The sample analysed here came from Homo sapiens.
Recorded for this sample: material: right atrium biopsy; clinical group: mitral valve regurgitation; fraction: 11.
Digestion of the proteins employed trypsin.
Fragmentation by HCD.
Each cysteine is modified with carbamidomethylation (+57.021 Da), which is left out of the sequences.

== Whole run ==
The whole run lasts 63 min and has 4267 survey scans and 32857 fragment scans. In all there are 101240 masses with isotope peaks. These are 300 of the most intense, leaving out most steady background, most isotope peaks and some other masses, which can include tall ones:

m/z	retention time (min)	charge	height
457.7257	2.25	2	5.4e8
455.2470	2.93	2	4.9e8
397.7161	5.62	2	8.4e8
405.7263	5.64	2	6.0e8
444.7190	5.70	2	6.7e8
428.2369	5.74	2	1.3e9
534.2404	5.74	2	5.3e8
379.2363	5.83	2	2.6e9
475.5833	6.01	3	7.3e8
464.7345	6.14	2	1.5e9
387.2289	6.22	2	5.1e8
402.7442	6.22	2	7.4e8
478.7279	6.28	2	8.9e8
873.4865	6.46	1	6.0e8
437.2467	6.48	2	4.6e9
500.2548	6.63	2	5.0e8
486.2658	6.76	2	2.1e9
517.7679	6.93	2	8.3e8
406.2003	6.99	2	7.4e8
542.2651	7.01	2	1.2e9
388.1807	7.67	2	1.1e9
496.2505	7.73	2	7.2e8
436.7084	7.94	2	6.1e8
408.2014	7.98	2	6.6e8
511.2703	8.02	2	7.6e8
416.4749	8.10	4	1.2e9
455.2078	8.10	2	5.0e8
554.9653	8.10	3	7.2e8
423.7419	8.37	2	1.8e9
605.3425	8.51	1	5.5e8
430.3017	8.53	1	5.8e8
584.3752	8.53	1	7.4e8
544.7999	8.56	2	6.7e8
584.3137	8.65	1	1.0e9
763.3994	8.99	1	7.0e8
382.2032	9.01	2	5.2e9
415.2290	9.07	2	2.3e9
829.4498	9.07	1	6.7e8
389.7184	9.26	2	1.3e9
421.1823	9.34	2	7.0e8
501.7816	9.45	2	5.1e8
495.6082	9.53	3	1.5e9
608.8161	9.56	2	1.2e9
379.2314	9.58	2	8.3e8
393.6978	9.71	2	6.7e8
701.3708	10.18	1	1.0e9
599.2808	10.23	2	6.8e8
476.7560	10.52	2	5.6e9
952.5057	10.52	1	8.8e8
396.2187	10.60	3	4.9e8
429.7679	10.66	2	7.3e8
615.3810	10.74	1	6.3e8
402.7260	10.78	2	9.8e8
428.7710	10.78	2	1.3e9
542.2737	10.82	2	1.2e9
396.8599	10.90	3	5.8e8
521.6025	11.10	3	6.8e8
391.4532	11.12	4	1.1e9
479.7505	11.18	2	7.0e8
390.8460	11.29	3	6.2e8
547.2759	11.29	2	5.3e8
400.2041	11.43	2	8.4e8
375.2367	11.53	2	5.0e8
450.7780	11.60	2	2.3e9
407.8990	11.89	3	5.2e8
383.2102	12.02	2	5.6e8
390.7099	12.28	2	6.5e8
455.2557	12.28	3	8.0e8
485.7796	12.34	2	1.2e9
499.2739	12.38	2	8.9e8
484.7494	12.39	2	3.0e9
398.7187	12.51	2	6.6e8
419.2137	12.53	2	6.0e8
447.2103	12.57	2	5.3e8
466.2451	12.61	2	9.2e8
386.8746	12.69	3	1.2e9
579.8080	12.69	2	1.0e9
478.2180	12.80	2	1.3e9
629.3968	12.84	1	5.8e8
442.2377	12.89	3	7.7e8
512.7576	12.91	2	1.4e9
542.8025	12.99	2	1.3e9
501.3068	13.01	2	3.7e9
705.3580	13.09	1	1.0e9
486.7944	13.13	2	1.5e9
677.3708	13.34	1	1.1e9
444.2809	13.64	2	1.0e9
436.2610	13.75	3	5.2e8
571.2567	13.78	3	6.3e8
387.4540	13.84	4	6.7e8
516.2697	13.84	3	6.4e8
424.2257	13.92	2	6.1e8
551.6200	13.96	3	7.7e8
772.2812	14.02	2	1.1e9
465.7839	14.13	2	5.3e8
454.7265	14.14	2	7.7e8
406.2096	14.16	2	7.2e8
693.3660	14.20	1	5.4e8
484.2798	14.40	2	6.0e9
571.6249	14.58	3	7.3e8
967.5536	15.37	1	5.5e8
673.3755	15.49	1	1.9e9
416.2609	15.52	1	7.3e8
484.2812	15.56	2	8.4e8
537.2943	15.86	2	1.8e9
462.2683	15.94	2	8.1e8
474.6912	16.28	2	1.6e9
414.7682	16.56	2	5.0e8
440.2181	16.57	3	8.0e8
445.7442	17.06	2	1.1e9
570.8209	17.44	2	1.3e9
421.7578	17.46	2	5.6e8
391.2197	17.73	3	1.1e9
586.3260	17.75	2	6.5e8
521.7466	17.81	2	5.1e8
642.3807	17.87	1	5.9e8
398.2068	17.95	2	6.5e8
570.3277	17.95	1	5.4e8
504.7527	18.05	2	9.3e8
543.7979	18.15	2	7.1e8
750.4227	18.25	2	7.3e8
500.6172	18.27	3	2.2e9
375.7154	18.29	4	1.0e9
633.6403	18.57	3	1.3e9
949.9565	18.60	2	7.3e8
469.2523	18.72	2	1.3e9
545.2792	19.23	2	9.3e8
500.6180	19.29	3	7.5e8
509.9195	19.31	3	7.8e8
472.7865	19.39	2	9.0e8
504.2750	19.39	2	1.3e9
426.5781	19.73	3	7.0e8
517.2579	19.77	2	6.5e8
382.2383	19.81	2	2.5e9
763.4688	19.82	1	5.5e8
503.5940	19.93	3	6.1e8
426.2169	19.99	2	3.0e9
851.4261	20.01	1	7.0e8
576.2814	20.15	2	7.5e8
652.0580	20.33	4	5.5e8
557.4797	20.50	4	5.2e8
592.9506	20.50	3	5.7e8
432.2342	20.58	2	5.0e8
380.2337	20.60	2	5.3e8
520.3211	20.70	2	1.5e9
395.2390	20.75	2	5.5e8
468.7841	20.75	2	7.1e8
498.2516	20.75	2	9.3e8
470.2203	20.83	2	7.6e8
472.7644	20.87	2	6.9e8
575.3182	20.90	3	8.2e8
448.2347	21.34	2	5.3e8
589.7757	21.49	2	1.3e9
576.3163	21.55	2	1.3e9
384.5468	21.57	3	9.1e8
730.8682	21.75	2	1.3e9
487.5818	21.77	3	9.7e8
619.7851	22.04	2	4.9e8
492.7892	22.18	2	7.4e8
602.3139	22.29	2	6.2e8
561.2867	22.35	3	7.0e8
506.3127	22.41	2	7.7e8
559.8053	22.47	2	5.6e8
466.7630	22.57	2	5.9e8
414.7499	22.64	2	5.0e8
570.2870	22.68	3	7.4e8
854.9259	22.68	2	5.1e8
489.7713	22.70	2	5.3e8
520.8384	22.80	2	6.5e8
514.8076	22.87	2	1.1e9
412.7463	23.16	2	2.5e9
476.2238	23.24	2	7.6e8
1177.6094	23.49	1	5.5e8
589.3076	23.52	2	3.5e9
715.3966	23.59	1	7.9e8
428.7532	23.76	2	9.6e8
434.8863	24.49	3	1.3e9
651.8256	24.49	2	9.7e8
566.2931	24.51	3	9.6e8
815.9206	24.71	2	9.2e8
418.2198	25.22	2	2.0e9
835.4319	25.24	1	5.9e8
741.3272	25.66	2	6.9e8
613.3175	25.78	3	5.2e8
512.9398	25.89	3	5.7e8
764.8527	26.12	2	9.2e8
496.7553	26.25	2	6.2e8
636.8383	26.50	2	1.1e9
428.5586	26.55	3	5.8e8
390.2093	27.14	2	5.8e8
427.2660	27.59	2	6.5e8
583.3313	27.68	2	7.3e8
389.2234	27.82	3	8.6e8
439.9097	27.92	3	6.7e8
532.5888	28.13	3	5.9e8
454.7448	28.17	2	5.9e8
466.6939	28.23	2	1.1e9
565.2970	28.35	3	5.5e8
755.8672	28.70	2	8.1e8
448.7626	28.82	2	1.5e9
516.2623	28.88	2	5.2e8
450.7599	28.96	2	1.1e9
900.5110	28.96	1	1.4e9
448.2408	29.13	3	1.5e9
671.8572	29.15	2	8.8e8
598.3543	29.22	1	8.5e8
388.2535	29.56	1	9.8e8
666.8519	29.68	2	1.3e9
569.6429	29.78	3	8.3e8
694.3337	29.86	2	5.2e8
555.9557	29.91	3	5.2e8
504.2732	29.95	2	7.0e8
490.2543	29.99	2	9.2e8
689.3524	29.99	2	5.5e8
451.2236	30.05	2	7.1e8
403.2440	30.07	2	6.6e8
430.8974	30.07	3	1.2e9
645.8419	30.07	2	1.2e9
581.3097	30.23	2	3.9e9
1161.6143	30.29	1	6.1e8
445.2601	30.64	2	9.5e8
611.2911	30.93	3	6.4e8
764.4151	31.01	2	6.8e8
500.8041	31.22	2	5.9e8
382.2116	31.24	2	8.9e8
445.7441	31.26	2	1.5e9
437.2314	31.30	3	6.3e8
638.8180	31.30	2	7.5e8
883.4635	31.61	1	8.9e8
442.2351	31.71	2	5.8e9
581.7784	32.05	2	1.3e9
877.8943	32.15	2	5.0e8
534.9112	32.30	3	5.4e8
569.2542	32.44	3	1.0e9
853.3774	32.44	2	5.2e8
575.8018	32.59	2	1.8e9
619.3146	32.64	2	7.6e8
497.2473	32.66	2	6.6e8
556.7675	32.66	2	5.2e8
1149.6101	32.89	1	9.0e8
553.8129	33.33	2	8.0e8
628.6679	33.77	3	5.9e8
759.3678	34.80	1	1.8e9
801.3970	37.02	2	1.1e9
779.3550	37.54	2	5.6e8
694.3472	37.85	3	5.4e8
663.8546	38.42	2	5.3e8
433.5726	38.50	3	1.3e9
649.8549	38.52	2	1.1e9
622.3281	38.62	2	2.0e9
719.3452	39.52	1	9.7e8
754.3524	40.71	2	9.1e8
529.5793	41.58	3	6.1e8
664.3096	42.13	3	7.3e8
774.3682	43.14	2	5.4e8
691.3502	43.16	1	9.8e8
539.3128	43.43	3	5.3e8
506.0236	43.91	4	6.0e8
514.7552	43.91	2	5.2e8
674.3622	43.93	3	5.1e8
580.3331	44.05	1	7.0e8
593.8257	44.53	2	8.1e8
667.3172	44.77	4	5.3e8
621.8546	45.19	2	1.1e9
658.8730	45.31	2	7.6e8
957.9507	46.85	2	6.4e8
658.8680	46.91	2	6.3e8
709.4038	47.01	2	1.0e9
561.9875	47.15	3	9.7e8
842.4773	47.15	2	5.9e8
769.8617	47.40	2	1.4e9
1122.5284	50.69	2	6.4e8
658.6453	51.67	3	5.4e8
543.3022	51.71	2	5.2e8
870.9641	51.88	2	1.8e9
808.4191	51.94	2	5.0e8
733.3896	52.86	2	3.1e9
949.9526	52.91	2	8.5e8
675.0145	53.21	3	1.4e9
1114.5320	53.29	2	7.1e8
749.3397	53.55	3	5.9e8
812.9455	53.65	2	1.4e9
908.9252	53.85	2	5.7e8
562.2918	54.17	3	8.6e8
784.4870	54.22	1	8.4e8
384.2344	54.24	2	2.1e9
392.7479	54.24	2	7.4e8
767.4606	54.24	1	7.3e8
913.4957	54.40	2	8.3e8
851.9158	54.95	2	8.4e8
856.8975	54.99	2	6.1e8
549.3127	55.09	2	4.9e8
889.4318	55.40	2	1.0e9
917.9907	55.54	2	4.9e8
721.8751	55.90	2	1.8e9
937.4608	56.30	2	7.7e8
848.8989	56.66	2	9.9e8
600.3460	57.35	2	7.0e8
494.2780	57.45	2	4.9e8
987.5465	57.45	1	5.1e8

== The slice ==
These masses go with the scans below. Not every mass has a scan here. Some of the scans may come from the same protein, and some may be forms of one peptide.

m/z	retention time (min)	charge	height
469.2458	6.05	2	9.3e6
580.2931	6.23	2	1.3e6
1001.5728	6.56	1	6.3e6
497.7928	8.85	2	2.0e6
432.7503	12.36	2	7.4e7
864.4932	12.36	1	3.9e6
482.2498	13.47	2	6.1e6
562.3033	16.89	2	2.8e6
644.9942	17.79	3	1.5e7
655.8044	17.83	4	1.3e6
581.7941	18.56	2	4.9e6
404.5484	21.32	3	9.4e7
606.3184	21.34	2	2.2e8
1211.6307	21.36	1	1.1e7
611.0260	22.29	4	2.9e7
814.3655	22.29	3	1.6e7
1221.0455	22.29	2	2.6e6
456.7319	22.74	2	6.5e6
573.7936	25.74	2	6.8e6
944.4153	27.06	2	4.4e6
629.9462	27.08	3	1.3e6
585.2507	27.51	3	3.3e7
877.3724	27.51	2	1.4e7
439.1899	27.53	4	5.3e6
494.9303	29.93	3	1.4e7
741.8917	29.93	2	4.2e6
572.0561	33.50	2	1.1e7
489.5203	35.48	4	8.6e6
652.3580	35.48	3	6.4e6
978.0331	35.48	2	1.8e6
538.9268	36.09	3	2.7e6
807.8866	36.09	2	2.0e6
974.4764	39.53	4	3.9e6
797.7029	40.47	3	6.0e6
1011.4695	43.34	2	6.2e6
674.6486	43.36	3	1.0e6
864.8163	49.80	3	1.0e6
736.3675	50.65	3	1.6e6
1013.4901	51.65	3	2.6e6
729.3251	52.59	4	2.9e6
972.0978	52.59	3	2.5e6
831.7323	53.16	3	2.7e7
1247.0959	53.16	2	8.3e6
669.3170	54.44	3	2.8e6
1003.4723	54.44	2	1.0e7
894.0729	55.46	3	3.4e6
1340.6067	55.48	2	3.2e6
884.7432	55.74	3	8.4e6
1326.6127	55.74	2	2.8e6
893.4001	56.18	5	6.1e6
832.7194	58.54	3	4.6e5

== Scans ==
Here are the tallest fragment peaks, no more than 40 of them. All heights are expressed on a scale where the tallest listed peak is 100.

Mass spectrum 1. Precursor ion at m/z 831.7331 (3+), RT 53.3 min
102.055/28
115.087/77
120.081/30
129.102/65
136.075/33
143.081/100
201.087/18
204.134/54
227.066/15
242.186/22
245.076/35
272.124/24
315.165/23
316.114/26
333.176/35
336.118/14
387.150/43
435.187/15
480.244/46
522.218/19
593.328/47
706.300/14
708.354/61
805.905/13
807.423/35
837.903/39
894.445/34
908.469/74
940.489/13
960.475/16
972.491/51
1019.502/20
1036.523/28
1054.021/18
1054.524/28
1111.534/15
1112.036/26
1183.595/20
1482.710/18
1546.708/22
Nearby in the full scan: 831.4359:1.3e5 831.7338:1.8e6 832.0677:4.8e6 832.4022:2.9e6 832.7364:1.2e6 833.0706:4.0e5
Candidates:
1) AAEDYGVIKTDM[Oxidation]FQTVDLFEGK (confidence 0.99)
Peak annotations:
Imm-E 102.055
a2 115.087
Imm-F 120.081
y1-H2O 129.102
Imm-Y 136.075
b2 143.081
int(AE) 201.087
y2 204.134
int(ED-H2O) 227.066
int(IK) 242.186
int(ED) 245.076
b3 272.124
y3-H2O 315.165
int(AED) 316.114
y3 333.176
int(DYG) 336.118
b4 387.150
int(DYGV) 435.187
y4 480.244
y5 593.328
b7 706.300
y6 708.354
y14-CH4SO++ 805.905
y7 807.423
y14++ 837.903
y15++ 894.445
y8 908.469
y17-CH4SO++ 940.489
y17++ 972.491
y9-NH3 1019.502
y9 1036.523
y18++ 1054.021
y18++ M+1 1054.524
y19++ 1111.534
y19++ M+1 1112.036
y10 1183.595
y13-CH4SO 1482.710
y13 1546.708

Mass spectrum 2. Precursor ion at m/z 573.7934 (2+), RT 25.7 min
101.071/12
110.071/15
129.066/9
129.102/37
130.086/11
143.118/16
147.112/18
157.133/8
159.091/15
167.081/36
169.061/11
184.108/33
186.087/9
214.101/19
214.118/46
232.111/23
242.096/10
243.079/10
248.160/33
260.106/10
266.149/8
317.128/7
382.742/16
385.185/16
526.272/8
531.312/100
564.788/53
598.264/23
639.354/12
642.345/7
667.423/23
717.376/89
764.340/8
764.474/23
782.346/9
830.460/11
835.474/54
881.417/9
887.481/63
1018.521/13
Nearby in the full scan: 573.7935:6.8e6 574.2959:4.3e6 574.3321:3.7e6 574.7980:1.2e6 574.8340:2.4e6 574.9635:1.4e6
Candidates:
1) QMGLGEPSVTK (confidence 0.99)
Peak annotations:
a1 101.071
y1-H2O 129.102
y1-NH3 130.086
y1 147.112
a2 232.111
b2-H2O 242.096
b2-NH3 243.079
y2 248.160
b2 260.106
b3 317.128
y5 531.312
p-H2O++ 564.788
b6-H2O 598.264
y6-H2O 642.345
y7 717.376
b8-H2O 782.346
y8 830.460
b9-H2O 881.417
y9 887.481
y10 1018.521

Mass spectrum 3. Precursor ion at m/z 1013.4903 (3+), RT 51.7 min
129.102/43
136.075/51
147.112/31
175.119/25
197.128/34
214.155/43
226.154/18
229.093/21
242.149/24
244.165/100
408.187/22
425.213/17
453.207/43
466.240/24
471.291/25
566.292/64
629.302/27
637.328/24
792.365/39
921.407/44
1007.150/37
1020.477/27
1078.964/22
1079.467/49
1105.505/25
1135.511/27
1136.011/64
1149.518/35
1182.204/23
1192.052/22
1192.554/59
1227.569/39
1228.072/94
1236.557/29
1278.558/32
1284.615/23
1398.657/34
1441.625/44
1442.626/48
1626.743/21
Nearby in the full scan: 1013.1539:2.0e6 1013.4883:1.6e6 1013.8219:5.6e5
Candidates: none found

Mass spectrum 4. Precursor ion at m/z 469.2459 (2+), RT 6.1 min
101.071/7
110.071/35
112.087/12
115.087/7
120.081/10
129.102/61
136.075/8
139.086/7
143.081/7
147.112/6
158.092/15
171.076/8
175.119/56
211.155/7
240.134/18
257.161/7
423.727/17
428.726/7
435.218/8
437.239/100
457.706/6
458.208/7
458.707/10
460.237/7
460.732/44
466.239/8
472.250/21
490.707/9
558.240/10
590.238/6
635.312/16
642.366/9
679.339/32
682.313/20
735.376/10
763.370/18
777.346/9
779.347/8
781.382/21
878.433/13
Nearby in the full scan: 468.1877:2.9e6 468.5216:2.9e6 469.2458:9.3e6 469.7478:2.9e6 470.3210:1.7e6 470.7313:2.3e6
Candidates:
1) RVSEYQR (confidence 0.99)
Peak annotations:
Imm-Q 101.071
Imm-R-NH3 112.087
Imm-Y 136.075
y1-NH3 158.092
y1 175.119
p-H2O++ 460.237
p-NH3++ 460.732
y3 466.239
b4 472.250
b5 635.312
y5 682.313
a6 735.376
b6 763.370
y6 781.382

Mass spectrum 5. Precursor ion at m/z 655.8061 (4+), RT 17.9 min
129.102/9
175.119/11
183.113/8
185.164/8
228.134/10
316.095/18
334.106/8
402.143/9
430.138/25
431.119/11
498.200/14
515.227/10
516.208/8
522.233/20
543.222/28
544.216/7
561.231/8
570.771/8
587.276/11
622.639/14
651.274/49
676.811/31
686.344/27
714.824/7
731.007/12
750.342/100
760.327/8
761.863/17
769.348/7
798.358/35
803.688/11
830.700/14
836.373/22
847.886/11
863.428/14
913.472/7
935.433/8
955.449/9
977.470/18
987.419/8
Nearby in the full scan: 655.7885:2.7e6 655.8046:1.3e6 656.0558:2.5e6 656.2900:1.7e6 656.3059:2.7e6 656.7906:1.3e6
Candidates:
1) LNSDGSHSKGDGIPDRFSGSSSGAER (confidence 0.90)
Peak annotations:
y1 175.119
b2 228.134
y11++ 570.771
y13++ 676.811
y22+++ 731.007
y8 750.342
y15++ 761.863
y23+++ 769.348
y24+++ 798.358
y25+++ 836.373
y17++ 847.886
y19++ 955.449
Further peaks fit a co-eluting peptide: EGM[Oxidation]NIVEAM[Oxidation]ER, 2+, precursor 655.79. Ions: b3 334.106, y4 522.233, b5 561.231, y5 651.274, y7 863.428, y8 977.470

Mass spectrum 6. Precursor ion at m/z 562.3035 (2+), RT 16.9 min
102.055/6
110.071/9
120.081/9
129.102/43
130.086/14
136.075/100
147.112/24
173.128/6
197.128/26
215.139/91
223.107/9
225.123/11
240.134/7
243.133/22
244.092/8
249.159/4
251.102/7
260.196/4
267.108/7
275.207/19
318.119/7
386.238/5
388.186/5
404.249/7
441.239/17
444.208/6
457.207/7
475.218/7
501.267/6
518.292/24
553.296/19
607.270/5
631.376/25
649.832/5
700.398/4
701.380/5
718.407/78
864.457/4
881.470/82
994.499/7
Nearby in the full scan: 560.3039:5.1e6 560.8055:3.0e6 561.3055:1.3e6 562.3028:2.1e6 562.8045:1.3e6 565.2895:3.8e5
Candidates:
1) ELYSLNEKK (confidence 0.99)
Peak annotations:
a1 102.055
y1-H2O 129.102
y1-NH3 130.086
Imm-Y 136.075
y1 147.112
a2 215.139
int(YS-CO) 223.107
b2-H2O 225.123
b2 243.133
int(NE) 244.092
int(YS) 251.102
y2 275.207
y3-H2O 386.238
b3-H2O 388.186
y3 404.249
y7++ 441.239
int(SLNE) 444.208
b4-H2O 475.218
y4-NH3 501.267
y4 518.292
p-H2O++ 553.296
y5 631.376
y6-H2O 700.398
y6-NH3 701.380
y6 718.407
y7 881.470

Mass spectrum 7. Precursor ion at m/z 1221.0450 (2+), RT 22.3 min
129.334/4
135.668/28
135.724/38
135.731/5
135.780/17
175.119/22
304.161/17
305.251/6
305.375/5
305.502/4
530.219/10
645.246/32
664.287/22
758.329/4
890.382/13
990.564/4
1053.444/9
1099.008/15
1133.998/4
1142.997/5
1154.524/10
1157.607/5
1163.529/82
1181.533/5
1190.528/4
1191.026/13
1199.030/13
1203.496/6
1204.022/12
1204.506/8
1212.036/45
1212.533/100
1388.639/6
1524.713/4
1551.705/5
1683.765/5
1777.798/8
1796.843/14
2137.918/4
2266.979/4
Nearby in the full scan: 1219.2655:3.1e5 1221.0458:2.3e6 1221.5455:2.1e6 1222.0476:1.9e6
Candidates:
1) DEREDITHTYKYPEGSSEER (confidence 0.99)
Peak annotations:
y1 175.119
y2 304.161
b4 530.219
b5 645.246
y6 664.287
b6 758.329
y8 890.382
y9 1053.444
y18++ 1099.008
y19-H2O++ 1154.524
y19++ 1163.529
y10 1181.533
p-H2O++ 1212.036
p-NH3++ 1212.533
b11 1388.639
b12 1551.705
y14 1683.765
b14 1777.798
y15 1796.843
b18 2137.918
b19 2266.979

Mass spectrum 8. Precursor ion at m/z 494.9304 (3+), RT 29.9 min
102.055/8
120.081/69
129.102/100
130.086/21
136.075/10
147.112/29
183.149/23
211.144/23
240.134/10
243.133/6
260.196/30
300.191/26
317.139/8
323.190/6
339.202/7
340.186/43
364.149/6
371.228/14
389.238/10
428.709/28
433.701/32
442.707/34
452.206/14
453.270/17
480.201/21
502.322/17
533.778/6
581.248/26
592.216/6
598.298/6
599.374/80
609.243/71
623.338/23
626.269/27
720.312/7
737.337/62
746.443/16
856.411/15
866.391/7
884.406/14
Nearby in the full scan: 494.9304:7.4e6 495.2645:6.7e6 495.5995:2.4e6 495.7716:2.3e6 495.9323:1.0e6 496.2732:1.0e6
Candidates:
1) RCYEKFPLELK (confidence 0.99)
Peak annotations:
Imm-E 102.055
Imm-F 120.081
y1-H2O 129.102
y1-NH3 130.086
Imm-Y 136.075
y1 147.112
int(PL-CO) 183.149
int(PL) 211.144
int(LE) 243.133
y2 260.196
y5++ 300.191
b2 317.139
int(PLE) 340.186
y3-H2O 371.228
y3 389.238
b6-H2O++ 433.701
b6++ 442.707
a3 452.206
int(PLEL) 453.270
b3 480.201
y4 502.322
a4 581.248
b4-NH3 592.216
y5 599.374
b4 609.243
b5-NH3 720.312
b5 737.337
y6 746.443
a6 856.411
b6-H2O 866.391
b6 884.406

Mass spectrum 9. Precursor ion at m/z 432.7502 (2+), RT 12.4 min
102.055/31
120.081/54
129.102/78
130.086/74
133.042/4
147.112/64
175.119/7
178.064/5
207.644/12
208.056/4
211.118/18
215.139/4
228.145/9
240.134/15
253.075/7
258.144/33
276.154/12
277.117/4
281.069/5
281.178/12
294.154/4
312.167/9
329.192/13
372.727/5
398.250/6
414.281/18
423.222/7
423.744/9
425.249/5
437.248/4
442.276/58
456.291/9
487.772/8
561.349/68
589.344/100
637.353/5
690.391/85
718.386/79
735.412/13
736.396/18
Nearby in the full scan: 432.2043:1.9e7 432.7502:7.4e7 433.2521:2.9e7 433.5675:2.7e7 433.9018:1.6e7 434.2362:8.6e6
Candidates:
1) ARTLFEK (confidence 0.99)
Peak annotations:
Imm-E 102.055
Imm-F 120.081
y1-H2O 129.102
y1-NH3 130.086
y1 147.112
b2-NH3 211.118
int(TL) 215.139
b2 228.145
y2-H2O 258.144
y2 276.154
int(FE) 277.117
b3-NH3 312.167
b3 329.192
a4 414.281
y3 423.222
p-H2O++ 423.744
b4-NH3 425.249
b4 442.276
a5 561.349
b5 589.344
y5 637.353
a6 690.391
b6 718.386

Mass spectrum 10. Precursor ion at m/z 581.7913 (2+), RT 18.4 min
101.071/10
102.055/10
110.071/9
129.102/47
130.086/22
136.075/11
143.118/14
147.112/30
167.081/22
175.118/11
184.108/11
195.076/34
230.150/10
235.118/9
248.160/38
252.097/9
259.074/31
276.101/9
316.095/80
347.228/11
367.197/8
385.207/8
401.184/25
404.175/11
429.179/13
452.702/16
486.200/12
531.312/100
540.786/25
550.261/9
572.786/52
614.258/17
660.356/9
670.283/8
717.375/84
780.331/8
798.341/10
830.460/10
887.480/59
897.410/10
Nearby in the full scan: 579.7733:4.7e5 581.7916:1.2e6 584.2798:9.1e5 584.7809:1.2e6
Against scan 2, this peptide measures about 16.00 Da heavier. Recurring here: that scan's y1, y2, y5, y7, y8 and y9. Shifted by that mass: scan 2's b2 to 276.101.
Candidates:
1) QM[Oxidation]GLGEPSVTK (confidence 0.99)
Peak annotations:
a1 101.071
Imm-E 102.055
y1-H2O 129.102
y1-NH3 130.086
y1 147.112
y2-H2O 230.150
y2 248.160
b2-NH3 259.074
b2 276.101
b3-NH3 316.095
y3 347.228
int(PSVT) 385.207
b4-NH3 429.179
b5-NH3 486.200
y5 531.312
p-H2O++ 572.786
b6-H2O 614.258
y6 660.356
y7 717.375
b8-H2O 798.341
y8 830.460
y9 887.480
b9-H2O 897.410

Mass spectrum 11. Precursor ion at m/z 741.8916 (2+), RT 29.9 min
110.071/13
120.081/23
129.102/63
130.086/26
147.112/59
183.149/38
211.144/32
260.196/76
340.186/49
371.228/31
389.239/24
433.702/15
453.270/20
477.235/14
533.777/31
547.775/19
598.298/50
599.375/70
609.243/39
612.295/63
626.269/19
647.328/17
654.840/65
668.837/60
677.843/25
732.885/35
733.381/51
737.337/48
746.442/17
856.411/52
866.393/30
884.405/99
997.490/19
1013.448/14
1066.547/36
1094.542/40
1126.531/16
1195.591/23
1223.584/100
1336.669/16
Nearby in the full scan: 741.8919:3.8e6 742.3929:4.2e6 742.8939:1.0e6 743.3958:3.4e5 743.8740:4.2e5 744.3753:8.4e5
The same neutral mass as scan 8, at another charge and at about the same time. The peaks in common include that scan's b4, b5, b6, y1, y2, y3, y5 and y6.
Candidates:
1) RCYEKFPLELK (confidence 0.99)
Peak annotations:
Imm-F 120.081
y1-H2O 129.102
y1-NH3 130.086
y1 147.112
int(PL-CO) 183.149
int(PL) 211.144
y2 260.196
int(PLE) 340.186
y3-H2O 371.228
y3 389.239
b6-H2O++ 433.702
int(PLEL) 453.270
b8++ 547.775
y5 599.375
b4 609.243
b9++ 612.295
y10-H2O++ 654.840
b10++ 668.837
p-H2O++ 732.885
p-NH3++ 733.381
b5 737.337
y6 746.442
a6 856.411
b6-H2O 866.393
b6 884.405
a8 1066.547
b8 1094.542
a9 1195.591
b9 1223.584
b10 1336.669

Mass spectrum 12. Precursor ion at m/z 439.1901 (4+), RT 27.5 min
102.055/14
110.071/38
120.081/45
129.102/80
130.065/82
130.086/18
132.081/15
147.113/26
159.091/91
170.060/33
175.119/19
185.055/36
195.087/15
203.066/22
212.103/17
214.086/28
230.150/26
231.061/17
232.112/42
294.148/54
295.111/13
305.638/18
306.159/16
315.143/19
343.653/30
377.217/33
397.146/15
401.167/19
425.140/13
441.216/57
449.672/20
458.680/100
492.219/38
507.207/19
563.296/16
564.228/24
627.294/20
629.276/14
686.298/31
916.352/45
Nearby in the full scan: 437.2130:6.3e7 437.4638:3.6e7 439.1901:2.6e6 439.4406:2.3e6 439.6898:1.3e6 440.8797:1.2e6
Candidates:
1) N[Deamidated]DGHYRGDPNWFM[Oxidation]K (confidence 0.98)
Peak annotations:
Imm-H 110.071
Imm-F 120.081
y1-H2O 129.102
y1-NH3 130.086
y1 147.113
Imm-W 159.091
int(GH) 195.087
a2 203.066
int(PN) 212.103
y2-CH4SO 230.150
b2 231.061
y2 294.148
int(FM[Oxidation]) 295.111
y4-NH3++ 305.638
y3-CH4SO 377.217
a4 397.146
b7++ 401.167
b4 425.140
y3 441.216
b8-H2O++ 449.672
b8++ 458.680
int(YRGD) 492.219
b9++ 507.207
y4-CH4SO 563.296
b10++ 564.228
y4 627.294
b8 916.352

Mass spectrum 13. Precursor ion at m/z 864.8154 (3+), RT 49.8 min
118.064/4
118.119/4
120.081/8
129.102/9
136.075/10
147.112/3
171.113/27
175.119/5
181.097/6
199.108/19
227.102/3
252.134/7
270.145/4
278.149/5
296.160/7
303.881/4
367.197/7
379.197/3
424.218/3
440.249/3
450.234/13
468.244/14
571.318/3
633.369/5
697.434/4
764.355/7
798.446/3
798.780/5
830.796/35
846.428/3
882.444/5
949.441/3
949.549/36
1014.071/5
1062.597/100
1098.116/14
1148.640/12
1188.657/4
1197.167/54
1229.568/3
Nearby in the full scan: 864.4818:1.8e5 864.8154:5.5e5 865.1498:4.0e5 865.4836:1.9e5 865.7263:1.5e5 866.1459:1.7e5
Candidates:
1) TPPTAPEPAAAVQAPLPREPLALAGR with an M+1 precursor (confidence 0.90)
Peak annotations:
a2 171.113
y1 175.119
b2-H2O 181.097
b2 199.108
int(PE) 227.102
int(PTA-H2O) 252.134
int(PTA) 270.145
b3-H2O 278.149
b3 296.160
int(PPTA) 367.197
b4-H2O 379.197
a5 440.249
b5-H2O 450.234
b5 468.244
y7 697.434
y24+++ 798.446
y24+++ M+1 798.780
y25+++ 830.796
y19++ 949.549
y20++ 1014.071
y21++ 1062.597
y22++ 1098.116
y23++ 1148.640
y24-NH3++ 1188.657
y24++ 1197.167

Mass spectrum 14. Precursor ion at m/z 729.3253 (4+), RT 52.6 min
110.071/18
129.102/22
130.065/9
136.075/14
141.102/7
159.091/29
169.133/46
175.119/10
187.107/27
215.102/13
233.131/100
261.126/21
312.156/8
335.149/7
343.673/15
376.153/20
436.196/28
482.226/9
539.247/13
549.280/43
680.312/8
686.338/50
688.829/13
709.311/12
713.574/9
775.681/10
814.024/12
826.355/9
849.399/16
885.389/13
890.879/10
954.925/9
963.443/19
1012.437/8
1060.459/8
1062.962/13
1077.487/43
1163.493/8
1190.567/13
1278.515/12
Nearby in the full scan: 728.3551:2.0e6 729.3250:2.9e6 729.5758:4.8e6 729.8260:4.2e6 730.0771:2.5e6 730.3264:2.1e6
Candidates:
1) M[Oxidation]IDVDSLTDKECDWLNNYHLTCR (confidence 0.99)
Peak annotations:
Imm-H 110.071
Imm-Y 136.075
Imm-W 159.091
y1 175.119
int(DV-CO) 187.107
int(DV) 215.102
a2 233.131
b2 261.126
b3-CH4SO 312.156
y2 335.149
y5++ 343.673
b3 376.153
y3 436.196
y7++ 482.226
y8++ 539.247
y4 549.280
y10-NH3++ 680.312
y5 686.338
y10++ 688.829
y18+++ 775.681
y19+++ 814.024
y12++ 826.355
y6 849.399
y21+++ 885.389
y13++ 890.879
y14++ 954.925
y7 963.443
y15++ 1012.437
y8-NH3 1060.459
y16++ 1062.962
y8 1077.487
y9 1190.567

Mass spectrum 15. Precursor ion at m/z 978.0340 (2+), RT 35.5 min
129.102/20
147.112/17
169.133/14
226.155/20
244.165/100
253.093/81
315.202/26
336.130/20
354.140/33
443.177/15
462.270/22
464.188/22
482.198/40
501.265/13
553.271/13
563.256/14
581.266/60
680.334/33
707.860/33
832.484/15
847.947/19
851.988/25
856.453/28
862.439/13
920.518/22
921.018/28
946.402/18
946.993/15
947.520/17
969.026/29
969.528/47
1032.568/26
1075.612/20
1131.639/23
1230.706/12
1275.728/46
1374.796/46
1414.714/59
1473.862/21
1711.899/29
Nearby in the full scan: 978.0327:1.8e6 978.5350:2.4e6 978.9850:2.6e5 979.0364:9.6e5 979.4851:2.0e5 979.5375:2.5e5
Candidates:
1) DHTQVVSLKDKLEFAPK (confidence 0.99)
Peak annotations:
y1-H2O 129.102
y1 147.112
y2-H2O 226.155
y2 244.165
b2 253.093
y3 315.202
b3-H2O 336.130
b3 354.140
y4 462.270
b4-H2O 464.188
b4 482.198
a5 553.271
b5-H2O 563.256
b5 581.266
b6 680.334
y7 832.484
b15-NH3++ 847.947
y15++ 851.988
b15++ 856.453
b8-H2O 862.439
y16++ 920.518
y16++ M+1 921.018
y8 947.520
p-H2O++ 969.026
p-H2O++ M+1 969.528
y9 1075.612
y11 1275.728
y12 1374.796
y13 1473.862
b15 1711.899

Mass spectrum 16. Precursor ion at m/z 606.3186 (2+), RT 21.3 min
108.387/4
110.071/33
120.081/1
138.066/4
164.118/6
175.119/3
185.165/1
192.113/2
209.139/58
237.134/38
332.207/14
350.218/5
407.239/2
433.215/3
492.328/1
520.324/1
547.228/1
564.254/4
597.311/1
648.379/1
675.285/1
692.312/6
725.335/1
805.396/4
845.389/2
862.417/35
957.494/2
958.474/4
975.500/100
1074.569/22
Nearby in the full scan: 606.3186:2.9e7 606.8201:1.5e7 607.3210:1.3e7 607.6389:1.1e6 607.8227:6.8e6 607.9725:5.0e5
Candidates:
1) HVIGLQMGSNR (confidence 0.99)
Peak annotations:
Imm-H 110.071
y1 175.119
a2 209.139
b2 237.134
b3-H2O 332.207
b3 350.218
b4 407.239
y4 433.215
a5 492.328
b5 520.324
y5-NH3 547.228
y5 564.254
p-H2O++ 597.311
b6 648.379
y6-NH3 675.285
y6 692.312
y7 805.396
y8-NH3 845.389
y8 862.417
y9-H2O 957.494
y9-NH3 958.474
y9 975.500
y10 1074.569

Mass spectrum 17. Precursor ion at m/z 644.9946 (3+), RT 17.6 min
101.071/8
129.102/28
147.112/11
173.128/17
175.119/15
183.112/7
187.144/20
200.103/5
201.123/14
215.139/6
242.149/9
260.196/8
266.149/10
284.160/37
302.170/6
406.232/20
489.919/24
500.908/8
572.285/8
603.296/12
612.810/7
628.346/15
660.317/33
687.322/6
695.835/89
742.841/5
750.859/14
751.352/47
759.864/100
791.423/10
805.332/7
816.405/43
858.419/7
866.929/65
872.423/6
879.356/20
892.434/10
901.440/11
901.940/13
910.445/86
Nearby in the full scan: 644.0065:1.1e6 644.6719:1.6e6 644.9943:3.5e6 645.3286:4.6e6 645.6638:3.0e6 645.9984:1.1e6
Candidates:
1) ISTLQANSQTQDESVRR (confidence 0.99)
Peak annotations:
Imm-Q 101.071
a2 173.128
y1 175.119
b2-H2O 183.112
int(TL-CO) 187.144
int(QA) 200.103
b2 201.123
int(TL) 215.139
int(LQ) 242.149
b3-H2O 284.160
b3 302.170
y10++ 603.296
y5-H2O 628.346
y11++ 660.317
y12-NH3++ 687.322
y12++ 695.835
y13-H2O++ 750.859
y13-NH3++ 751.352
y13++ 759.864
y14++ 816.405
y15-NH3++ 858.419
y15++ 866.929
y7-NH3 872.423
y16-H2O++ 901.440
y16-NH3++ 901.940
y16++ 910.445

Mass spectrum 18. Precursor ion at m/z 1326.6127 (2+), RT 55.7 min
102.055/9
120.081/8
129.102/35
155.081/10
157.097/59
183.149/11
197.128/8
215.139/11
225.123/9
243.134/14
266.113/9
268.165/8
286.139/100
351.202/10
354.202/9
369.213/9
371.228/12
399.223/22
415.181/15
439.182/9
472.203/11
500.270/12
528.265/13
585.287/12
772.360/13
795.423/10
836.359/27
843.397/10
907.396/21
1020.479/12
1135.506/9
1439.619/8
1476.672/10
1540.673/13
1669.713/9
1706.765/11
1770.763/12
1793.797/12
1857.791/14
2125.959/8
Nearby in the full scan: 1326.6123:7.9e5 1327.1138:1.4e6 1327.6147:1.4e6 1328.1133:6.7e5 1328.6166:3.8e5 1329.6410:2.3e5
Candidates:
1) GVEIEGPLSTETNW[Trp->Kynurenin]DIAHM[Oxidation]ISGFE (confidence 0.85)
Peak annotations:
Imm-E 102.055
Imm-F 120.081
a2 129.102
int(GP) 155.081
b2 157.097
int(EI-CO) 215.139
int(EI-H2O) 225.123
int(EI) 243.134
int(GPL) 268.165
b3 286.139
a4 371.228
b4 399.223
y4 439.182
a5 500.270
b5 528.265
b6 585.287
y7-CH4SO 772.360
b8 795.423
y7 836.359
y8-CH4SO 843.397
y8 907.396
y9 1020.479
y10 1135.506
y12 1439.619
y13-CH4SO 1476.672
y13 1540.673
y14 1669.713
y15-CH4SO 1706.765
y15 1770.763
y16-CH4SO 1793.797
y16 1857.791

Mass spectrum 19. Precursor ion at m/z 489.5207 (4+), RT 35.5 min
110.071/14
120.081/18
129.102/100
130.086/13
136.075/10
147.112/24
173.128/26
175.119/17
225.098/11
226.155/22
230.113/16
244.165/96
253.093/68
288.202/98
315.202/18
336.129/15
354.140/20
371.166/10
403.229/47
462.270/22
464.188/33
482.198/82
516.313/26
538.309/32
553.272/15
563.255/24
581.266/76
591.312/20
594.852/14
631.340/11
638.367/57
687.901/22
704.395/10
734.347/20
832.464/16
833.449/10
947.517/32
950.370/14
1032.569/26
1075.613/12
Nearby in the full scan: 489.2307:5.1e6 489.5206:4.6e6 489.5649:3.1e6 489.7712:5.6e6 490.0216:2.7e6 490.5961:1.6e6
The same neutral mass as scan 15, in a different charge state and at about the same time. Recurring here: scan 15's b4, b5, y1, y2, y3, y4, y8 and y9.
Candidates:
1) DHTQVVSLKDKLEFAPK (confidence 0.99)
Peak annotations:
Imm-H 110.071
Imm-F 120.081
y1-H2O 129.102
y1-NH3 130.086
y1 147.112
a2 225.098
y2-H2O 226.155
int(TQ) 230.113
y2 244.165
b2 253.093
y3 315.202
b3-H2O 336.129
b3 354.140
y4 462.270
b4-H2O 464.188
b4 482.198
y9++ 538.309
a5 553.272
b5-H2O 563.255
b5 581.266
y5 591.312
y10++ 594.852
y11++ 638.367
y12++ 687.901
y6 704.395
y8 947.517
y9 1075.613

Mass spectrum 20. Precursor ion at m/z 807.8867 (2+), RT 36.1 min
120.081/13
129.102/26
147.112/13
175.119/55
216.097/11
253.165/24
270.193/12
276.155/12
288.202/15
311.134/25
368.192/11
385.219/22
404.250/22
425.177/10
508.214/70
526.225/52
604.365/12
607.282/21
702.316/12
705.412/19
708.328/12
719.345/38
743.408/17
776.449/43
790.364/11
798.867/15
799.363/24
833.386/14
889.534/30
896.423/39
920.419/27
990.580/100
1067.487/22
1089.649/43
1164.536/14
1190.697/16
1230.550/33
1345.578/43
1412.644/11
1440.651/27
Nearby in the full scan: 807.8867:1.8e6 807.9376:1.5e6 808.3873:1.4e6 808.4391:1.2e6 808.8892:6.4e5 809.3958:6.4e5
Candidates:
1) LRDYFSNPGNFER (confidence 0.99)
Peak annotations:
Imm-F 120.081
y1 175.119
b2-NH3 253.165
b2 270.193
b3-NH3 368.192
b3 385.219
y6-NH3 702.316
y6 719.345
y7 833.386
b7 896.423
y8 920.419
y9 1067.487
b10 1164.536
y10 1230.550
y11 1345.578
b12 1440.651

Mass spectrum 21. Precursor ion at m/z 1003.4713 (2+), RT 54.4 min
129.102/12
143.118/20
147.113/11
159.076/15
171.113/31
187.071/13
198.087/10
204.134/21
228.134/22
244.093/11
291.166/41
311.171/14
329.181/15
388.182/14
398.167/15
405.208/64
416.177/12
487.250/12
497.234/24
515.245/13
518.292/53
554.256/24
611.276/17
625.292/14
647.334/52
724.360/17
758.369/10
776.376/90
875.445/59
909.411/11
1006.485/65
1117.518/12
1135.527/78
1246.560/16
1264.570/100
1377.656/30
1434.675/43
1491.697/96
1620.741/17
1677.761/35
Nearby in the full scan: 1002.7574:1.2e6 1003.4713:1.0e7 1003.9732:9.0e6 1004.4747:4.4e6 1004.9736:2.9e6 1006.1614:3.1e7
Candidates:
1) VAGTGEGGLEEMVEELNSGK (confidence 0.99)
Peak annotations:
y1-H2O 129.102
a2 143.118
y1 147.113
int(GT) 159.076
b2 171.113
int(GE) 187.071
y2 204.134
b3 228.134
int(GEG) 244.093
y3 291.166
b4-H2O 311.171
b4 329.181
y4-NH3 388.182
y4 405.208
a6 487.250
b6-H2O 497.234
b6 515.245
y5 518.292
b7-H2O 554.256
b8-H2O 611.276
y6 647.334
b9-H2O 724.360
y7-H2O 758.369
y7 776.376
y8 875.445
y18-H2O++ 909.411
y9 1006.485
y10-H2O 1117.518
y10 1135.527
y11-H2O 1246.560
y11 1264.570
y12 1377.656
y13 1434.675
y14 1491.697
y15 1620.741
y16 1677.761

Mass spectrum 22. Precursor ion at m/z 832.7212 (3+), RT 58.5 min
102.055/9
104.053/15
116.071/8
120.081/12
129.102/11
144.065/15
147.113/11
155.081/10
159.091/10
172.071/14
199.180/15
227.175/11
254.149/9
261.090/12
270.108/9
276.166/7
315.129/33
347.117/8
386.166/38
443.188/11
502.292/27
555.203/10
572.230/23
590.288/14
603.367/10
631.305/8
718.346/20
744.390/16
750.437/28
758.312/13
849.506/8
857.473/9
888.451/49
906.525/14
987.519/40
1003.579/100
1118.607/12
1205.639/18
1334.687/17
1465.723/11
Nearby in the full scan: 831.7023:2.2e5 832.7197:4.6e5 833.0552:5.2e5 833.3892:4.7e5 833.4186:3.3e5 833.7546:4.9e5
Candidates:
1) [Acetyl]-TGNAGEWCLMESDPGVFTELIK (confidence 0.99)
Peak annotations:
Imm-E 102.055
Imm-M 104.053
a1 116.071
Imm-F 120.081
y1-H2O 129.102
b1 144.065
y1 147.113
int(PG) 155.081
Imm-W 159.091
int(GN) 172.071
int(LI-CO) 199.180
int(LI) 227.175
int(PGV) 254.149
int(ME) 261.090
int(DPG) 270.108
b3 315.129
int(WC) 347.117
b4 386.166
b5 443.188
y9++ 502.292
b6-NH3 555.203
b6 572.230
y5 603.367
int(PGVFTE) 631.305
y6 750.437
b7 758.312
y7 849.506
y8 906.525
y9 1003.579
y10 1118.607
y11 1205.639
y12 1334.687
y13 1465.723

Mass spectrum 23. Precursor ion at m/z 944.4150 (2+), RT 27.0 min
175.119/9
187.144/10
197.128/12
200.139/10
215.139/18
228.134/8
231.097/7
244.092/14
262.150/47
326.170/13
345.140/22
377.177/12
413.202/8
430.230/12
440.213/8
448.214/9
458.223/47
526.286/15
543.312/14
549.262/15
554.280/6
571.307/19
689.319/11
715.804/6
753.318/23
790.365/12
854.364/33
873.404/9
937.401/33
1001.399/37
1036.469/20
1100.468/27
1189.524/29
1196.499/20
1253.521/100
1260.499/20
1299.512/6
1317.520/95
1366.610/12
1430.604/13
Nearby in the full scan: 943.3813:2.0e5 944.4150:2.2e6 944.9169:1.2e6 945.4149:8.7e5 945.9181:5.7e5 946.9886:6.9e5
Candidates:
1) ITENIGCVM[Oxidation]TGM[Oxidation]TADSR (confidence 0.99)
Peak annotations:
y1 175.119
a2 187.144
b2-H2O 197.128
int(NI-CO) 200.139
b2 215.139
int(NI) 228.134
int(TE) 231.097
int(EN) 244.092
y2 262.150
b3-H2O 326.170
int(TEN) 345.140
y3 377.177
a4 430.230
b4-H2O 440.213
y4 448.214
b4 458.223
a5 543.312
y5 549.262
b5-NH3 554.280
b5 571.307
y7-CH4SO 689.319
y13++ 715.804
y7 753.318
y8-CH4SO 790.365
y8 854.364
y9-CH4SO 937.401
y9 1001.399
y10-CH4SO 1036.469
y10 1100.468
y11-CH4SO 1196.499
y12-CH4SO 1253.521
y11 1260.499
y12-H2O 1299.512
y12 1317.520
y13-CH4SO 1366.610
y13 1430.604

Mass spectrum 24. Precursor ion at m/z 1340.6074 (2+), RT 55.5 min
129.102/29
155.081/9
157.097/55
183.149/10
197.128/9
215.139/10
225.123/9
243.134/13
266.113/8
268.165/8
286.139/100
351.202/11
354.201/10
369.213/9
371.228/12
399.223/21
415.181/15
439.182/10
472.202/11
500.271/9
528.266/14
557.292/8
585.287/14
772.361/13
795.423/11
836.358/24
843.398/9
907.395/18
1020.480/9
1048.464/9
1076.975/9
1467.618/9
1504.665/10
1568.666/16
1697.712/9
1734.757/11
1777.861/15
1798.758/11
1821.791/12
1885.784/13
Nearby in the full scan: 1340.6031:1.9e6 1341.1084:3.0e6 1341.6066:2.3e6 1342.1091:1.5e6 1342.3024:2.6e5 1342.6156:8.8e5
Compared with scan 18, this peptide measures about 27.99 Da heavier. The peaks in common include that scan's b4, b5, b6, b8, y4, y7, y8 and y9. Moved by the same mass: scan 18's y12 to 1467.618, y13 to 1568.666, y14 to 1697.712, y15 to 1798.758, y16 to 1885.784.
Candidates:
1) GVEIEGPLSTETNW[Dioxidation]DIAHM[Oxidation]ISGFE (confidence 0.85)
Peak annotations:
a2 129.102
int(GP) 155.081
b2 157.097
int(EI-CO) 215.139
int(EI-H2O) 225.123
int(EI) 243.134
int(GPL) 268.165
b3 286.139
a4 371.228
b4 399.223
y4 439.182
a5 500.271
b5 528.266
a6 557.292
b6 585.287
y7-CH4SO 772.361
b8 795.423
y7 836.358
y8-CH4SO 843.398
y8 907.395
y9 1020.480
y18++ 1048.464
y19++ 1076.975
y12 1467.618
y13-CH4SO 1504.665
y13 1568.666
y14 1697.712
y15-CH4SO 1734.757
y15 1798.758
y16-CH4SO 1821.791
y16 1885.784

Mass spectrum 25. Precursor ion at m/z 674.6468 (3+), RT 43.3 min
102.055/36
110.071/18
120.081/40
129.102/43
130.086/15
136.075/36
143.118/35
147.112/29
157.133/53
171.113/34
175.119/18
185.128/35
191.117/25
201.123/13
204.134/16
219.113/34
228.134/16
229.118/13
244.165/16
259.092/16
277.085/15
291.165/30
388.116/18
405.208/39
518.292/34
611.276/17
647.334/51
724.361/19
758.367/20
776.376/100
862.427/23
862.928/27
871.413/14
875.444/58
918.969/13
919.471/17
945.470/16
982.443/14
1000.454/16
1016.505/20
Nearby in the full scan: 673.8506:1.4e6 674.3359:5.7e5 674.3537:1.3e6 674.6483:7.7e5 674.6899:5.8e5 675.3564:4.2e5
Relative to scan 21, the neutral mass is about 15.99 Da heavier. Recurring here: that scan's y1, y2, y3, y4, y5, y6, y7 and y8.
Candidates:
1) VAGTGEGGLEEM[Oxidation]VEELNSGK (confidence 0.99)
Peak annotations:
Imm-E 102.055
y1-H2O 129.102
y1-NH3 130.086
a2 143.118
y1 147.112
b2 171.113
int(VE-CO) 201.123
y2 204.134
b3 228.134
int(VE) 229.118
int(EE) 259.092
int(EM[Oxidation]) 277.085
y3 291.165
y4 405.208
y5 518.292
b8-H2O 611.276
y6 647.334
b9-H2O 724.361
y7-H2O 758.367
y7 776.376
b10 871.413
y8 875.444
b11-H2O 982.443
b11 1000.454

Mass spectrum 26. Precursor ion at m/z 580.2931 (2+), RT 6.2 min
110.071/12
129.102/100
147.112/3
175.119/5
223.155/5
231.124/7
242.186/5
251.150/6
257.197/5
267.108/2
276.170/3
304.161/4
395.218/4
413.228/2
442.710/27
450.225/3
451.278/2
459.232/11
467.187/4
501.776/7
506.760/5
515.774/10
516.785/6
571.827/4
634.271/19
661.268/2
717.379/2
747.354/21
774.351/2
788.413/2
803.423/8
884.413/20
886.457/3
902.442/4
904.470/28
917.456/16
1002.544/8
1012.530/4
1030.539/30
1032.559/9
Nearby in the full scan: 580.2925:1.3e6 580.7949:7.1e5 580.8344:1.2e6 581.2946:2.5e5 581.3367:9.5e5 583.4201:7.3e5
Candidates:
1) FKHINNCAR (confidence 0.99)
Peak annotations:
Imm-H 110.071
y1 175.119
b2 276.170
b3-H2O 395.218
b3 413.228
y7++ 442.710
y8++ 506.760
y5 634.271
y6 747.354
y7 884.413

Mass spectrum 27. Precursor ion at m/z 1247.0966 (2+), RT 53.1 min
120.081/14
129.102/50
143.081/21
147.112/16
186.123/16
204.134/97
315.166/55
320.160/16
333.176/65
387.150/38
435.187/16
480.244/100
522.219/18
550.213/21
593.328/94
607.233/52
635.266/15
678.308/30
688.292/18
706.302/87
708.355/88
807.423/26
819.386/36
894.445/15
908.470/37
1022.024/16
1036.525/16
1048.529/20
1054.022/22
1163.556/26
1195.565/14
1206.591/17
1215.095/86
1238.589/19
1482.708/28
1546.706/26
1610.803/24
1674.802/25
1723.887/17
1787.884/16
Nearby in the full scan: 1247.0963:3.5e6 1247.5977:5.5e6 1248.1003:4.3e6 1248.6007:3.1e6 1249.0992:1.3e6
The same neutral mass as scan 1, at another charge and at about the same time. The peaks in common include that scan's y5, y6, y7, y8, y9, y13, y15++ and y18++.
Candidates:
1) AAEDYGVIKTDM[Oxidation]FQTVDLFEGK (confidence 0.99)
Peak annotations:
Imm-F 120.081
y1-H2O 129.102
b2 143.081
y1 147.112
y2-H2O 186.123
y2 204.134
y3-H2O 315.166
int(YGV) 320.160
y3 333.176
b4 387.150
int(DYGV) 435.187
y4 480.244
a5 522.219
b5 550.213
y5 593.328
b6 607.233
a7 678.308
b7-H2O 688.292
b7 706.302
y6 708.355
y7 807.423
b8 819.386
y15++ 894.445
y8 908.470
y18-CH4SO++ 1022.024
y9 1036.525
b10 1048.529
y18++ 1054.022
b11 1163.556
p-CH4SO++ 1215.095
p-NH3++ 1238.589
y13-CH4SO 1482.708
y13 1546.706
y14-CH4SO 1610.803
y14 1674.802
y15-CH4SO 1723.887
y15 1787.884

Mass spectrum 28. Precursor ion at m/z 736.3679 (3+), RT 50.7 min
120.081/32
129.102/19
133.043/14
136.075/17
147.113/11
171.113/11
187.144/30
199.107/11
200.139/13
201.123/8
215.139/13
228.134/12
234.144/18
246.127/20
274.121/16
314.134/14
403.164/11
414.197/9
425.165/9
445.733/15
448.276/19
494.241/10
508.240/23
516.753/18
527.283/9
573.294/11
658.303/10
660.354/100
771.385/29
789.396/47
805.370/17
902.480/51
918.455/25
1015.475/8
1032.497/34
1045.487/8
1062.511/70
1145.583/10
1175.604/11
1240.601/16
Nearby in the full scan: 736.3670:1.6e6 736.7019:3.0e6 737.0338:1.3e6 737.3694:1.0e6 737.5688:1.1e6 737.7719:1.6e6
Candidates:
1) PTSKEDFLNICIEPDTISK (confidence 0.99)
Peak annotations:
Imm-F 120.081
y1-H2O 129.102
Imm-C(cam) 133.043
y1 147.113
a2 171.113
int(TI-CO) 187.144
b2 199.107
int(LN-CO) 200.139
int(IS) 201.123
int(TI) 215.139
int(LN) 228.134
y2 234.144
int(IC-CO) 246.127
int(IC) 274.121
int(PDT) 314.134
int(CIE) 403.164
y4 448.276
b9-NH3++ 508.240
b9++ 516.753
b10++ 573.294
b6 658.303
y6 660.354
y7-H2O 771.385
y7 789.396
b7 805.370
y8 902.480
b8 918.455
b9-NH3 1015.475
b9 1032.497
y9-NH3 1045.487
y9 1062.511
b10 1145.583
y10 1175.604

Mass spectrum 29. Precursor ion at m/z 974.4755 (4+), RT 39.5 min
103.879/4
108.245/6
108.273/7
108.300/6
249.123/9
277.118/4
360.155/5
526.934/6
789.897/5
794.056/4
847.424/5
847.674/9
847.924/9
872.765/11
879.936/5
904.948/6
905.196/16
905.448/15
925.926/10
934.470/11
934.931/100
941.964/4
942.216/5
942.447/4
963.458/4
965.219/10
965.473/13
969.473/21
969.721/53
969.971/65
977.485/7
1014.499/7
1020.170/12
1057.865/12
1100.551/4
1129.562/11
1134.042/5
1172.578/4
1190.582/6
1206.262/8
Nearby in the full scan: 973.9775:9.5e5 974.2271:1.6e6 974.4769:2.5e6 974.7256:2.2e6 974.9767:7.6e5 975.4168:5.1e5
Candidates:
1) EFTESQLQEGKHVIGLQMGSNRGASQAGM[Oxidation]TGYGRPR with an M+1 precursor (confidence 0.25)
2) EFTESQLQEGKHVIGLQM[Oxidation]GSNRGASQAGMTGYGRPR with an M+1 precursor (confidence 0.25)
Peak annotations (top candidate):
a2 249.123
b2 277.118
b3-H2O 360.155
y16++ 847.924
y33++++ 879.936
y34++++ 905.196
y34++++ M+1 905.448
y35++++ 941.964
y35++++ M+1 942.216
b8 963.458
p-H2O++++ 969.721
p-NH3++++ 969.971
b20++ 1100.551

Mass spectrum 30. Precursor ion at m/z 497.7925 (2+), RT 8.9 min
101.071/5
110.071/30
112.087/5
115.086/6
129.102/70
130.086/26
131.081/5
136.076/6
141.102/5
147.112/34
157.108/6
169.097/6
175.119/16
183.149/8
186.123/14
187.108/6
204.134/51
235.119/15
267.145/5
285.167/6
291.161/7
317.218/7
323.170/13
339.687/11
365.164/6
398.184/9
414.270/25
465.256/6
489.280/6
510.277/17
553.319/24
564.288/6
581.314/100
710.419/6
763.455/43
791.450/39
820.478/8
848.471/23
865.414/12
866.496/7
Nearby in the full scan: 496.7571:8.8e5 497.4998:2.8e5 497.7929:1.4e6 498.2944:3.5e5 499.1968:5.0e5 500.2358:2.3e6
Candidates:
1) RQPGAAPLGK (confidence 0.99)
Peak annotations:
Imm-Q 101.071
Imm-R-NH3 112.087
y1-H2O 129.102
y1-NH3 130.086
int(AP-CO) 141.102
y1 147.112
int(AP) 169.097
y2-H2O 186.123
y2-NH3 187.108
y2 204.134
b2 285.167
b6++ 291.161
y3 317.218
b7++ 339.687
y4 414.270
p-NH3++ 489.280
b5 510.277
a6 553.319
b6-NH3 564.288
b6 581.314
y8 710.419
a8 763.455
b8 791.450
a9 820.478
b9 848.471

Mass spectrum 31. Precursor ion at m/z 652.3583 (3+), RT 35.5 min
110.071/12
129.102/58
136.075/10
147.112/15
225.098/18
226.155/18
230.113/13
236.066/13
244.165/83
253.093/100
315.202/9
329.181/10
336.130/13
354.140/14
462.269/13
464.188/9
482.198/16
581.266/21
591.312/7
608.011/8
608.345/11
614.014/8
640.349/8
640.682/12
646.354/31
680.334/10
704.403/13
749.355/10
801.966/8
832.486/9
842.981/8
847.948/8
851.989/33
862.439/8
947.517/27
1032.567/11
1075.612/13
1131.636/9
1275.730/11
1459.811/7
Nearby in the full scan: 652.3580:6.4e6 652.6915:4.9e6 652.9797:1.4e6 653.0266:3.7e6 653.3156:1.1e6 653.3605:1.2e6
The same neutral mass as scan 15, in a different charge state and at about the same time. The peaks in common include scan 15's y2, y3, y4, y7, y8, y9, y11 and y15++.
Candidates:
1) DHTQVVSLKDKLEFAPK (confidence 0.99)
Peak annotations:
Imm-H 110.071
y1-H2O 129.102
y1 147.112
a2 225.098
y2-H2O 226.155
int(TQ) 230.113
y2 244.165
b2 253.093
y3 315.202
int(TQV) 329.181
b3-H2O 336.130
b3 354.140
y4 462.269
b4-H2O 464.188
b4 482.198
b5 581.266
y5 591.312
y16+++ 614.014
p-H2O+++ 646.354
b6 680.334
b7-H2O 749.355
y7 832.486
y15-H2O++ 842.981
y15++ 851.989
b8-H2O 862.439
y8 947.517
y9 1075.612
y11 1275.730

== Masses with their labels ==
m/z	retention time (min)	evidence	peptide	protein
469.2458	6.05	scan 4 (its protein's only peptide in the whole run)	RVSEYQR	RRM2B (rests on one peptide)
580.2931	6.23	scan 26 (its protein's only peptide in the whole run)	FKHINNCAR	IMPACT (rests on one peptide)
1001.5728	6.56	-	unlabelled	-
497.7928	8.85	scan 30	RQPGAAPLGK	PROB1
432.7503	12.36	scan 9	ARTLFEK	AGK
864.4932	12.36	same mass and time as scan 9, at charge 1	ARTLFEK	AGK
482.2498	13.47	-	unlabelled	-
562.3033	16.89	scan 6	ELYSLNEKK	MCUR1
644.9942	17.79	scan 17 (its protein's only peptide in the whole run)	ISTLQANSQTQDESVRR	FHOD3 (rests on one peptide)
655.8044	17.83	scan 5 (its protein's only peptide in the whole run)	LNSDGSHSKGDGIPDRFSGSSSGAER	IGLV4-69 (rests on one peptide)
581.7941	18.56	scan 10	QM[Oxidation]GLGEPSVTK	CORIN
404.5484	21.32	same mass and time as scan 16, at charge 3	HVIGLQMGSNR	TAGLN
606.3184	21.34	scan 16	HVIGLQMGSNR	TAGLN
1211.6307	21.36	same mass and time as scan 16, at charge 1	HVIGLQMGSNR	TAGLN
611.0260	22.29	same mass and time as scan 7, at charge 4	DEREDITHTYKYPEGSSEER	TGM2
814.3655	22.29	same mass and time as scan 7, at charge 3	DEREDITHTYKYPEGSSEER	TGM2
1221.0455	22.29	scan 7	DEREDITHTYKYPEGSSEER	TGM2
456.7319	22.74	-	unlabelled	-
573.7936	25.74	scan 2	QMGLGEPSVTK	CORIN
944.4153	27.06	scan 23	ITENIGCVM[Oxidation]TGM[Oxidation]TADSR	PSMA6
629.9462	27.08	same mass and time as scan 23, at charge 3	ITENIGCVM[Oxidation]TGM[Oxidation]TADSR	PSMA6
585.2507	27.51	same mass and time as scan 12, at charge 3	N[Deamidated]DGHYRGDPNWFM[Oxidation]K	TAGLN
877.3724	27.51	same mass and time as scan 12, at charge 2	N[Deamidated]DGHYRGDPNWFM[Oxidation]K	TAGLN
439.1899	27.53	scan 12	N[Deamidated]DGHYRGDPNWFM[Oxidation]K	TAGLN
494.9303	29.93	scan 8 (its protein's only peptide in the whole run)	RCYEKFPLELK	LIMS2 (rests on one peptide)
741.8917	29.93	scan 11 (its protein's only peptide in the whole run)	RCYEKFPLELK	LIMS2 (rests on one peptide)
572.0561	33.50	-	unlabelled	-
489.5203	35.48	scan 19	DHTQVVSLKDKLEFAPK	SMIM12
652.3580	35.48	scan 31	DHTQVVSLKDKLEFAPK	SMIM12
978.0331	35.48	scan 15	DHTQVVSLKDKLEFAPK	SMIM12
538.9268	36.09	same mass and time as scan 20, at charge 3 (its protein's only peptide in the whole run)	LRDYFSNPGNFER	RELCH (rests on one peptide)
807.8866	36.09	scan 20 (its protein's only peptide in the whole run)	LRDYFSNPGNFER	RELCH (rests on one peptide)
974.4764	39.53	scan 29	EFTESQLQEGKHVIGLQMGSNRGASQAGM[Oxidation]TGYGRPR with an M+1 precursor (only a guess)	TAGLN, if the peptide is right
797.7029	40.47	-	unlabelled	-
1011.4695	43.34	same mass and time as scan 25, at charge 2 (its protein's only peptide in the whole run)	VAGTGEGGLEEM[Oxidation]VEELNSGK	DBNL (rests on one peptide)
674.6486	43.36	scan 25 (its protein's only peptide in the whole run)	VAGTGEGGLEEM[Oxidation]VEELNSGK	DBNL (rests on one peptide)
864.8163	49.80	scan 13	TPPTAPEPAAAVQAPLPREPLALAGR with an M+1 precursor	PROB1
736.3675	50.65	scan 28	PTSKEDFLNICIEPDTISK	AGK
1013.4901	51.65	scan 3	unlabelled	-
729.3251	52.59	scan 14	M[Oxidation]IDVDSLTDKECDWLNNYHLTCR	XPNPEP1
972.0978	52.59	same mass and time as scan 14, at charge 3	M[Oxidation]IDVDSLTDKECDWLNNYHLTCR	XPNPEP1
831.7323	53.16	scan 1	AAEDYGVIKTDM[Oxidation]FQTVDLFEGK	TAGLN
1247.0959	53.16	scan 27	AAEDYGVIKTDM[Oxidation]FQTVDLFEGK	TAGLN
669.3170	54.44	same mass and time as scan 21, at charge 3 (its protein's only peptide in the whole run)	VAGTGEGGLEEMVEELNSGK	DBNL (rests on one peptide)
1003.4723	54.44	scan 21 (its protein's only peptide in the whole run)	VAGTGEGGLEEMVEELNSGK	DBNL (rests on one peptide)
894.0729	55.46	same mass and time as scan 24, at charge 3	GVEIEGPLSTETNW[Dioxidation]DIAHM[Oxidation]ISGFE	PSMB4
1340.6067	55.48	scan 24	GVEIEGPLSTETNW[Dioxidation]DIAHM[Oxidation]ISGFE	PSMB4
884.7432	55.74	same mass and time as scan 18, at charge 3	GVEIEGPLSTETNW[Trp->Kynurenin]DIAHM[Oxidation]ISGFE	PSMB4
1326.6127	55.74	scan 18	GVEIEGPLSTETNW[Trp->Kynurenin]DIAHM[Oxidation]ISGFE	PSMB4
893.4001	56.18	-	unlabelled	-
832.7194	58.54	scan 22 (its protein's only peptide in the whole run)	[Acetyl]-TGNAGEWCLMESDPGVFTELIK	UCHL5 (rests on one peptide)

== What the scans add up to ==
- Scans 1, 12, 16 and 27: 3 peptides of Transgelin (TAGLN, Q01995). These scans cover residues 100-121, 141-154 and 173-183 of its 201 residues. Scan 29 may belong here too.
- Scans 9 and 28: 2 peptides of Acylglycerol kinase, mitochondrial (AGK, Q53H12). These scans cover residues 76-82 and 324-342 of its 422 residues.
- Scans 13 and 30: 2 peptides of Proline-rich basic protein 1 (PROB1, E7EW31). These scans cover residues 820-845 and 872-881 of its 1015 residues.